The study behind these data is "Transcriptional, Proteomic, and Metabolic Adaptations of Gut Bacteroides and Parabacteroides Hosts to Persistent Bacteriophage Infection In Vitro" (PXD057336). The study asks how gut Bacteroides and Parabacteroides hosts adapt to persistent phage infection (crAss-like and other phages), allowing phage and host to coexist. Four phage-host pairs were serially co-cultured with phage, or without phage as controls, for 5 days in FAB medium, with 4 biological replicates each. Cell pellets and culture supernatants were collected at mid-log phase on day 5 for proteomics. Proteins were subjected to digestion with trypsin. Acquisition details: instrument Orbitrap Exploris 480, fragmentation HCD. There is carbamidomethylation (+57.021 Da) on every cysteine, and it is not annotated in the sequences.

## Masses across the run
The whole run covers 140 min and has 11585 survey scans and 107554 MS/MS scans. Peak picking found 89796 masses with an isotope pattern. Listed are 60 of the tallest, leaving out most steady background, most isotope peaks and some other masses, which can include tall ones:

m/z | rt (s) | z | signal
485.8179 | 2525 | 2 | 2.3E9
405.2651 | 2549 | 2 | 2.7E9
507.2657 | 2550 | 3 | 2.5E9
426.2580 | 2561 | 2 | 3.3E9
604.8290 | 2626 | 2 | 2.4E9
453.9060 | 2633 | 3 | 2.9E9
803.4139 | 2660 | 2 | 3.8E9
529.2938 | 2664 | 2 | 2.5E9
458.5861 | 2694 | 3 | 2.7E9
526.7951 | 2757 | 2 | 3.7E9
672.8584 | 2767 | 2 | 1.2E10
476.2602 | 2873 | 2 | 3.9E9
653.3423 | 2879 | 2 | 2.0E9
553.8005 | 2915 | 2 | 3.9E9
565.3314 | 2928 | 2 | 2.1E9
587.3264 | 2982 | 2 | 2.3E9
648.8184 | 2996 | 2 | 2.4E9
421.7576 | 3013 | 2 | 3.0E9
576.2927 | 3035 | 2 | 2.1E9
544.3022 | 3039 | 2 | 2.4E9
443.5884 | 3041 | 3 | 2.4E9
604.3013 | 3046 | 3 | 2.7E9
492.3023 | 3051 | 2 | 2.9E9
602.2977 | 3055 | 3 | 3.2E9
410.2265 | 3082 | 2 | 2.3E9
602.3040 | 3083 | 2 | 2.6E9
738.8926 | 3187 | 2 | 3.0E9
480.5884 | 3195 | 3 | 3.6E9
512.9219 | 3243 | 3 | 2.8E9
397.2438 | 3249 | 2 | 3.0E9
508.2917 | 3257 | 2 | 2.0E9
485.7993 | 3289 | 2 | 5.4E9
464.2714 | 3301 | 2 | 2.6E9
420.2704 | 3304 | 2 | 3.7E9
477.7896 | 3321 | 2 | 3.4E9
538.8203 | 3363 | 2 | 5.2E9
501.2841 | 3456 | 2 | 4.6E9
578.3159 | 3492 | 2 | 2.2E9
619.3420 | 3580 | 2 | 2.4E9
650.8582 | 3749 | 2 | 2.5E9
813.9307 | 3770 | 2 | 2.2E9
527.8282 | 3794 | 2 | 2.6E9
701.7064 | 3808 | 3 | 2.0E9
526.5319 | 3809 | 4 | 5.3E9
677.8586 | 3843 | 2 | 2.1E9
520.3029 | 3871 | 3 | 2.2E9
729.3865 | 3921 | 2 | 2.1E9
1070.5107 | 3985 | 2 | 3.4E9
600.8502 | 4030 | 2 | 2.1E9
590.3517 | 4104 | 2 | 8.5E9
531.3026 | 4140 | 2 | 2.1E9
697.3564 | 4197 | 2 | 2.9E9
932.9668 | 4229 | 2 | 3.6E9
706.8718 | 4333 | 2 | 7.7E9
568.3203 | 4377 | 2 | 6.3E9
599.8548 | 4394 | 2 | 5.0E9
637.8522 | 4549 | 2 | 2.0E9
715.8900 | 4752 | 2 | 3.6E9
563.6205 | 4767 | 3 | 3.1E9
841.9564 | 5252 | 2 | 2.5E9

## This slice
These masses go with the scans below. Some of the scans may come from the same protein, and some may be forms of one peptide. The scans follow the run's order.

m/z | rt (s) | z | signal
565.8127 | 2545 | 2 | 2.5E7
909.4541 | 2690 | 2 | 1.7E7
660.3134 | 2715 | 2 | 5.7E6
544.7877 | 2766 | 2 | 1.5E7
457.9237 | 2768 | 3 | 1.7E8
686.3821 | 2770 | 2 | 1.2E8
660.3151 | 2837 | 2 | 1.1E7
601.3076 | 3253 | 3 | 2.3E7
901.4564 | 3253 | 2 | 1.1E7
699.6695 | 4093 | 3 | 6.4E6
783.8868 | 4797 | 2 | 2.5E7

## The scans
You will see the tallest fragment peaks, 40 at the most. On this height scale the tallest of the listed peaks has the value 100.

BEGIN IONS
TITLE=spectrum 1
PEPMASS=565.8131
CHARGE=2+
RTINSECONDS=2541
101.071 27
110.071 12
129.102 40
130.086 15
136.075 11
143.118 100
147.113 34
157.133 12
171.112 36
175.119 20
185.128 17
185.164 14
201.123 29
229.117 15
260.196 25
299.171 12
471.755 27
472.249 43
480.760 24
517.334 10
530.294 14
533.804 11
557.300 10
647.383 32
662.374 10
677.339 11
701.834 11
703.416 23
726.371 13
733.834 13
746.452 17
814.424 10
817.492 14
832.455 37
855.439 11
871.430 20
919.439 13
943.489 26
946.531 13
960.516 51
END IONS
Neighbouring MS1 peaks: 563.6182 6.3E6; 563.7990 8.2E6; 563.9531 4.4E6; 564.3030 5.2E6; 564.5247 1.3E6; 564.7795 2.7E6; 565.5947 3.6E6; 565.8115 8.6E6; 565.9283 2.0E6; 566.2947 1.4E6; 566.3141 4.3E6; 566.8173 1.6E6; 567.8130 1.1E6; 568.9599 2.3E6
Proposed peptide: AVQEWKEIK
Estimated probability: 99%
Source protein: CAP-Gly protein (DWX27_03685, A0AAQ0RU75, Bacteroides intestinalis)
Fragment ions:
147.11	y1
260.20	y2
517.33	y4
703.42	y5
832.46	y6
960.52	y7
480.76	y7^2+
530.29	y8^2+
171.11	b2
299.17	b3
871.43	b7
129.10	y1-H2O
130.09	y1-NH3
943.49	y7-NH3
471.76	y7-H2O^2+
472.25	y7-NH3^2+
143.12	a2
557.30	prec-NH3^2+
101.07	imm Q

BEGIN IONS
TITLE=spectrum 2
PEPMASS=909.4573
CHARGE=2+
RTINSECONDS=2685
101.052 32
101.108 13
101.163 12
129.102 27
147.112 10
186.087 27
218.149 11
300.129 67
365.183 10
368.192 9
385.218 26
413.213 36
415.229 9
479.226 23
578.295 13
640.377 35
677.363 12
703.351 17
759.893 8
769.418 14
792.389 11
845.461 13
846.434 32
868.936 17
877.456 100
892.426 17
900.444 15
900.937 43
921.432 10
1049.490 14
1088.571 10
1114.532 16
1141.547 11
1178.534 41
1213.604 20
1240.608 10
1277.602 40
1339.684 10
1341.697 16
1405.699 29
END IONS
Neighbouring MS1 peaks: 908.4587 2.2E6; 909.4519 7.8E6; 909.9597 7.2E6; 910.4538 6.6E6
Proposed peptide: IEAGKQM[Oxidation]DNLEANLQK
Estimated probability: 60%
Other candidates: another sequence or form, 40%
Source protein: CAP-Gly protein (DWX27_03685, A0AAQ0RU75, Bacteroides intestinalis), if the peptide is right
Fragment ions:
147.11	y1
129.10	y1-H2O
877.46	prec-CH4SO^2+
900.44	prec-H2O^2+
900.94	prec-NH3^2+
101.11	imm K

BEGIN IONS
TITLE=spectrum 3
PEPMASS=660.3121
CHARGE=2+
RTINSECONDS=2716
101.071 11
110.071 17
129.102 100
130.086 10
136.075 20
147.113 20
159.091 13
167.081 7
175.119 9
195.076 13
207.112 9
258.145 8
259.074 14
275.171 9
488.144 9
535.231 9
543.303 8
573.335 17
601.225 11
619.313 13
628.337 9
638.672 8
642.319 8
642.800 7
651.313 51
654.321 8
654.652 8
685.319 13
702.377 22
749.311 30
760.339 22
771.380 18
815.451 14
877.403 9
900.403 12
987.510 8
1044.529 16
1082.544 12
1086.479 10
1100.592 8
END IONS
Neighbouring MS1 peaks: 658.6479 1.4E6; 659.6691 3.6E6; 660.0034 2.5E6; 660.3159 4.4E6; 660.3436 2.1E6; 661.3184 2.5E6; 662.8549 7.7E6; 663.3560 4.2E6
Proposed peptide: QM[Oxidation]DNLEANLQK
Estimated probability: 90%
Source protein: CAP-Gly protein (DWX27_03685, A0AAQ0RU75, Bacteroides intestinalis)
Fragment ions:
147.11	y1
275.17	y2
573.34	y5
702.38	y6
1044.53	y9
129.10	y1-H2O
130.09	y1-NH3
258.15	y2-NH3
259.07	b2-NH3
488.14	b4-NH3
601.23	b5-NH3
101.07	a1
651.31	prec-H2O^2+
Probably co-isolated: KNDLTGSVTAIKPDEM[Oxidation]NK [z=3] - y6 749.31, y7 877.40, b10 987.51, b11 1100.59

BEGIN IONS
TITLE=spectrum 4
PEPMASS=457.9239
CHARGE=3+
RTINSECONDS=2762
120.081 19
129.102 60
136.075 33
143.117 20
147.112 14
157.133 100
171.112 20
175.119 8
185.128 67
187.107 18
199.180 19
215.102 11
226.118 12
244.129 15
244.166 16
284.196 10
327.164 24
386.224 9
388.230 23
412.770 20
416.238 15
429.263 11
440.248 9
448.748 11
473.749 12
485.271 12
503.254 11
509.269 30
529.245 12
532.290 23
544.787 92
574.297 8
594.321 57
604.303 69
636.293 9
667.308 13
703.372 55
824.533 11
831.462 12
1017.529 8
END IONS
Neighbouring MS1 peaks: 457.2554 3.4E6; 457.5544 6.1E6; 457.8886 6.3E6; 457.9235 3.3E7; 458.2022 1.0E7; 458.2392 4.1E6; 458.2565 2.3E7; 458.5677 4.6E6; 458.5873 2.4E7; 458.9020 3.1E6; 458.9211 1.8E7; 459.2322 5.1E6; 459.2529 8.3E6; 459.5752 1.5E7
Proposed peptide: ALVAADKVTDAAAR
Estimated probability: 99%
Source protein: CAP-Gly protein (DWX27_03685, A0AAQ0RU75, Bacteroides intestinalis)
Fragment ions:
175.12	y1
388.23	y4
503.25	y5
604.30	y6
703.37	y7
831.46	y8
416.24	y8^2+
473.75	y9^2+
1017.53	y10
509.27	y10^2+
544.79	y11^2+
594.32	y12^2+
185.13	b2
284.20	b3
157.13	a2
143.12	int VA-CO
171.11	int VA
244.13	int DK

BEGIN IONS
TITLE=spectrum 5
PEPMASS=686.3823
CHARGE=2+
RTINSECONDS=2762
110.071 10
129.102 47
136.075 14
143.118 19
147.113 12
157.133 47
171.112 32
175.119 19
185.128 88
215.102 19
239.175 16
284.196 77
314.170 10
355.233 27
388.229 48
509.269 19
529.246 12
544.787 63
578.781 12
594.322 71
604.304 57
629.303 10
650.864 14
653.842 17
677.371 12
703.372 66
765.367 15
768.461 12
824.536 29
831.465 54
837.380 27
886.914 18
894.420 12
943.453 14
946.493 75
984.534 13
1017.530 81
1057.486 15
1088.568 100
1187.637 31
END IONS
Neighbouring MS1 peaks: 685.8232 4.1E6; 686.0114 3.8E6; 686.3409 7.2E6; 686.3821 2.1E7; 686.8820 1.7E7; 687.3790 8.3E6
Same neutral mass as scan 4, at another charge and at about the same time. Recurring here: scan 4's y4, y6, y7, y8, y10, y10^2+, y11^2+ and y12^2+.
Proposed peptide: ALVAADKVTDAAAR
Estimated probability: 99%
Source protein: CAP-Gly protein (DWX27_03685, A0AAQ0RU75, Bacteroides intestinalis)
Fragment ions:
175.12	y1
388.23	y4
604.30	y6
703.37	y7
831.47	y8
946.49	y9
1017.53	y10
509.27	y10^2+
1088.57	y11
544.79	y11^2+
1187.64	y12
594.32	y12^2+
650.86	y13^2+
185.13	b2
284.20	b3
355.23	b4
768.46	b8
984.53	b10
157.13	a2
677.37	prec-H2O^2+
143.12	int VA-CO
171.11	int VA

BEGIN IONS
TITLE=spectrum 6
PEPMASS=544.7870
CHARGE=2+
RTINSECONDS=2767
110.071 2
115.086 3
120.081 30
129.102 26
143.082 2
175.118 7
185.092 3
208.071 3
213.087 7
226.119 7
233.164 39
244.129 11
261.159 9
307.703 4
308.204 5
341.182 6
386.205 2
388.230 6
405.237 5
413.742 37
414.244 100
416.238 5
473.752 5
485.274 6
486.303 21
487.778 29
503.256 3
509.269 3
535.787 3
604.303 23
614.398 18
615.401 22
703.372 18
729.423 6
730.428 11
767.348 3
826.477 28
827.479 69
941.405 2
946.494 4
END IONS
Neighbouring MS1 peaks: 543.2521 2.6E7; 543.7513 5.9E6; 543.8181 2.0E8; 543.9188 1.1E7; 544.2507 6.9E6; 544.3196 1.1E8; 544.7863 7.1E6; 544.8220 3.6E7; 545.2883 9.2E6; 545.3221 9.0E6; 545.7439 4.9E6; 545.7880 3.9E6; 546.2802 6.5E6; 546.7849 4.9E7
Against scan 4, this peptide measures about 283.19 Da lighter. Shared peaks include scan 4's y1, y4, y5, y6, y7, y8^2+, y9^2+ and y10^2+.
Proposed peptide: AADKVTDAAAR
Estimated probability: 90%
Source protein: CAP-Gly protein (DWX27_03685, A0AAQ0RU75, Bacteroides intestinalis)
Fragment ions:
175.12	y1
388.23	y4
503.26	y5
604.30	y6
703.37	y7
416.24	y8^2+
946.49	y9
473.75	y9^2+
509.27	y10^2+
143.08	b2
386.21	b4
485.27	b5
115.09	a2
535.79	prec-H2O^2+

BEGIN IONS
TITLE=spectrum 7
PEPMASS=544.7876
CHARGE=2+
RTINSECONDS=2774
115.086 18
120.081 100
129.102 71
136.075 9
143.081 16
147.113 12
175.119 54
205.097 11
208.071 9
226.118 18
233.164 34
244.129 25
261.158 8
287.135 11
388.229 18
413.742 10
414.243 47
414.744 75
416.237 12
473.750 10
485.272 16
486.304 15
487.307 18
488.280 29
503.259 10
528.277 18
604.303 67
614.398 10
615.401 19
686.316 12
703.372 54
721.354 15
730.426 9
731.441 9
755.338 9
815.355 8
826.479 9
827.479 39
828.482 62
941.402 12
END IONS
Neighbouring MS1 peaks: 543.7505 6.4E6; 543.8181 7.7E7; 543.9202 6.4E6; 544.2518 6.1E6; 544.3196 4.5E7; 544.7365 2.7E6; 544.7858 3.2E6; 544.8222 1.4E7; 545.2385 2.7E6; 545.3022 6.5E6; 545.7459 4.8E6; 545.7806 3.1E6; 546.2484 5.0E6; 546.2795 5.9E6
Same precursor as scan 6 and at about the same time. The peaks in common include scan 6's b5, y1, y4, y5, y6, y7, y8^2+ and y9^2+.
Proposed peptide: AADKVTDAAAR
Estimated probability: 99%
Source protein: CAP-Gly protein (DWX27_03685, A0AAQ0RU75, Bacteroides intestinalis)
Fragment ions:
175.12	y1
388.23	y4
503.26	y5
604.30	y6
703.37	y7
416.24	y8^2+
473.75	y9^2+
143.08	b2
485.27	b5
115.09	a2

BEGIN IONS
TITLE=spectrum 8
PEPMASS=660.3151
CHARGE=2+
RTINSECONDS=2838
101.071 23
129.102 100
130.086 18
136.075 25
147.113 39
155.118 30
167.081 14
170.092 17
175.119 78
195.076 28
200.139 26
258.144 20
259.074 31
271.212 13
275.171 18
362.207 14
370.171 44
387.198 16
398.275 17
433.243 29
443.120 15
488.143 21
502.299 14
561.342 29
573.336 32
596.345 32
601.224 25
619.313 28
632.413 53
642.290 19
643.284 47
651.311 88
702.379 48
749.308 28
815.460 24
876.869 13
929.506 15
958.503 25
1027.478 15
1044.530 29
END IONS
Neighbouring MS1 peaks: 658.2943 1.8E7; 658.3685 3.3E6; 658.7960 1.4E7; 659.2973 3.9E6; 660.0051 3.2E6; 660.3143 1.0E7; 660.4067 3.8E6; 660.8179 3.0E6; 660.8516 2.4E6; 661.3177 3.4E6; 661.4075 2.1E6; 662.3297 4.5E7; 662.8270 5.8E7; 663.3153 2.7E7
The same precursor as scan 3, but 2 min later. Shared peaks include scan 3's y1, y2, y5, y6 and y9.
Proposed peptide: QM[Oxidation]DNLEANLQK
Estimated probability: 99%
Source protein: CAP-Gly protein (DWX27_03685, A0AAQ0RU75, Bacteroides intestinalis)
Fragment ions:
147.11	y1
275.17	y2
502.30	y4
573.34	y5
702.38	y6
815.46	y7
929.51	y8
1044.53	y9
129.10	y1-H2O
130.09	y1-NH3
258.14	y2-NH3
259.07	b2-NH3
488.14	b4-NH3
601.22	b5-NH3
101.07	a1
651.31	prec-H2O^2+

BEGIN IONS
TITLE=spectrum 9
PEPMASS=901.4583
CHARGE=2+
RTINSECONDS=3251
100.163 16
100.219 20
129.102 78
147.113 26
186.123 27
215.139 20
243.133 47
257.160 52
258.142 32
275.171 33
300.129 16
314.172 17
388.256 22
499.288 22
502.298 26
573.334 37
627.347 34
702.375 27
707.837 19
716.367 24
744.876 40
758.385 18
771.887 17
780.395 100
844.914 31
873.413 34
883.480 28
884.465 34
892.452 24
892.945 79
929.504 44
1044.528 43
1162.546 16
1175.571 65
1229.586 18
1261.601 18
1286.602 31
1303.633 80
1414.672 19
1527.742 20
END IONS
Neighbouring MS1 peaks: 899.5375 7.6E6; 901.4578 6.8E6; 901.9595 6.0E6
Compared with scan 8, the neutral mass is about 482.29 Da heavier. Shared peaks include that scan's y1, y2, y4, y5, y6, y8 and y9.
Proposed peptide: IEAGKQMDNLEANLQK
Estimated probability: 99%
Source protein: CAP-Gly protein (DWX27_03685, A0AAQ0RU75, Bacteroides intestinalis)
Fragment ions:
147.11	y1
275.17	y2
388.26	y3
502.30	y4
573.33	y5
702.38	y6
929.50	y8
1044.53	y9
1175.57	y10
1303.63	y11
716.37	y12^2+
744.88	y13^2+
780.40	y14^2+
844.91	y15^2+
243.13	b2
314.17	b3
499.29	b5
627.35	b6
758.39	b7
873.41	b8
1229.59	b11
1414.67	b13
707.84	b13^2+
1527.74	b14
129.10	y1-H2O
257.16	y2-H2O
258.14	y2-NH3
1286.60	y11-NH3
771.89	y14-NH3^2+
215.14	a2
892.45	prec-H2O^2+
892.95	prec-NH3^2+
186.12	int GK

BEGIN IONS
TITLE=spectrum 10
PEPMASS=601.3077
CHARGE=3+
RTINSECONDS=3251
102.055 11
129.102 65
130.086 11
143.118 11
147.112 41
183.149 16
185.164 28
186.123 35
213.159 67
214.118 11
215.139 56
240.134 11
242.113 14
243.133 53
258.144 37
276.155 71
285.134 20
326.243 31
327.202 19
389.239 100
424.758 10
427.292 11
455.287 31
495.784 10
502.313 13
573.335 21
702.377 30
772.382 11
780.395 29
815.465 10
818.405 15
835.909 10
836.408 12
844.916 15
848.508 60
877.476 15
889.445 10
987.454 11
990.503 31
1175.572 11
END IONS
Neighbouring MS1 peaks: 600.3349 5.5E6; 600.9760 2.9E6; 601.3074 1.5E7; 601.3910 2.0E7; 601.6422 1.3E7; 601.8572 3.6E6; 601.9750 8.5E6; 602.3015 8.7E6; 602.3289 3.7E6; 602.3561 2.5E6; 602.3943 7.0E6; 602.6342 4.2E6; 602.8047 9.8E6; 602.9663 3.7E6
The same neutral mass as scan 9, at another charge and at about the same time. Recurring here: scan 9's b2, y1, y5, y6, y10, y14^2+ and y15^2+.
Proposed peptide: IEAGKQMDNLEANLQK
Estimated probability: 90%
Source protein: CAP-Gly protein (DWX27_03685, A0AAQ0RU75, Bacteroides intestinalis)
Fragment ions:
147.11	y1
573.34	y5
702.38	y6
815.47	y7
1175.57	y10
780.40	y14^2+
844.92	y15^2+
243.13	b2
987.45	b9
129.10	y1-H2O
130.09	y1-NH3
258.14	y2-NH3
835.91	y15-H2O^2+
836.41	y15-NH3^2+
215.14	a2
102.06	imm E

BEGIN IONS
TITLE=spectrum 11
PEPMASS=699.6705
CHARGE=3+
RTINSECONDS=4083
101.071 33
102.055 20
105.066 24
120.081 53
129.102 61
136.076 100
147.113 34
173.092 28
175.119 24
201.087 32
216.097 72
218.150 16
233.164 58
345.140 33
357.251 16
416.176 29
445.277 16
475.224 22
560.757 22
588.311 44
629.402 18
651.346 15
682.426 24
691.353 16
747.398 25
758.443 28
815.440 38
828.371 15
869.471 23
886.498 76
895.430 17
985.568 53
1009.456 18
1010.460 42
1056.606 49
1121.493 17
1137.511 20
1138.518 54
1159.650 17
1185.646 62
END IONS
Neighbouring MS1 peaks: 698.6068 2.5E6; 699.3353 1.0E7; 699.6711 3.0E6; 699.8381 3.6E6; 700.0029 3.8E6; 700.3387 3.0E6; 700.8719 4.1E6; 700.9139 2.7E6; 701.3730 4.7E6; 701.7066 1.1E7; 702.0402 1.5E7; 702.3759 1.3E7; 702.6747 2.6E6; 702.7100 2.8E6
Proposed peptide: AEADKTVEQYM[Oxidation]NLIDNAR
Estimated probability: 90%
Source protein: CAP-Gly protein (DWX27_03685, A0AAQ0RU75, Bacteroides intestinalis)
Fragment ions:
175.12	y1
475.22	y4
588.31	y5
815.44	y7
201.09	b2
173.09	a2
101.07	imm Q
102.06	imm E
136.08	imm Y

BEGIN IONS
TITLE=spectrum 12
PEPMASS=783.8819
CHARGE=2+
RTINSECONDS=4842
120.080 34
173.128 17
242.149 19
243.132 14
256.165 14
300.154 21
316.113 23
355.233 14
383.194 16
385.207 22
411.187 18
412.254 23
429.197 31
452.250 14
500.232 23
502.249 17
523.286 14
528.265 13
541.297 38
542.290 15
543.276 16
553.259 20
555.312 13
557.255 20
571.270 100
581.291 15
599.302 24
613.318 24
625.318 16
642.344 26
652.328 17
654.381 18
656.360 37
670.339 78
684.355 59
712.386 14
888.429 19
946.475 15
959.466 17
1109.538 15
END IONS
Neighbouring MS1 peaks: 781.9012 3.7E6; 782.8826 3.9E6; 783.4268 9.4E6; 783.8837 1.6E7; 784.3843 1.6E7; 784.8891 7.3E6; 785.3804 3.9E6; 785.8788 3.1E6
Proposed peptide: TVEQYMNLIDNAR
Estimated probability: 60%
Other candidates: another sequence or form, 40%
Source protein: CAP-Gly protein (DWX27_03685, A0AAQ0RU75, Bacteroides intestinalis), if the peptide is right
Fragment ions:
946.48	y8
1109.54	y9
684.36	y6-NH3
173.13	a2

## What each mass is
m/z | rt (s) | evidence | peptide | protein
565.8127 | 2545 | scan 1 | AVQEWKEIK | CAP-Gly protein (A0AAQ0RU75)
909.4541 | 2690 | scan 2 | IEAGKQM[Oxidation]DNLEANLQK (uncertain) | CAP-Gly protein (A0AAQ0RU75), if the peptide is right
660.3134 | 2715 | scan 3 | QM[Oxidation]DNLEANLQK | CAP-Gly protein (A0AAQ0RU75)
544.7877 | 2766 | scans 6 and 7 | AADKVTDAAAR | CAP-Gly protein (A0AAQ0RU75)
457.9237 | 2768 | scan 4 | ALVAADKVTDAAAR | CAP-Gly protein (A0AAQ0RU75)
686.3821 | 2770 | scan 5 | ALVAADKVTDAAAR | CAP-Gly protein (A0AAQ0RU75)
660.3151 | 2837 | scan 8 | QM[Oxidation]DNLEANLQK | CAP-Gly protein (A0AAQ0RU75)
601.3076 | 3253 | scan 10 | IEAGKQMDNLEANLQK | CAP-Gly protein (A0AAQ0RU75)
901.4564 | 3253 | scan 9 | IEAGKQMDNLEANLQK | CAP-Gly protein (A0AAQ0RU75)
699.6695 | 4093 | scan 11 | AEADKTVEQYM[Oxidation]NLIDNAR | CAP-Gly protein (A0AAQ0RU75)
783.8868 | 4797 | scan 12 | TVEQYMNLIDNAR (uncertain) | CAP-Gly protein (A0AAQ0RU75), if the peptide is right

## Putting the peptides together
- Scans 1, 3, 4, 5, 6, 7, 8, 9, 10 and 11: 6 peptides of CAP-Gly protein (DWX27_03685, A0AAQ0RU75, Bacteroides intestinalis). These scans cover residues 253-295 and 298-311 of its 344 residues. Scans 2 and 12 may belong here too.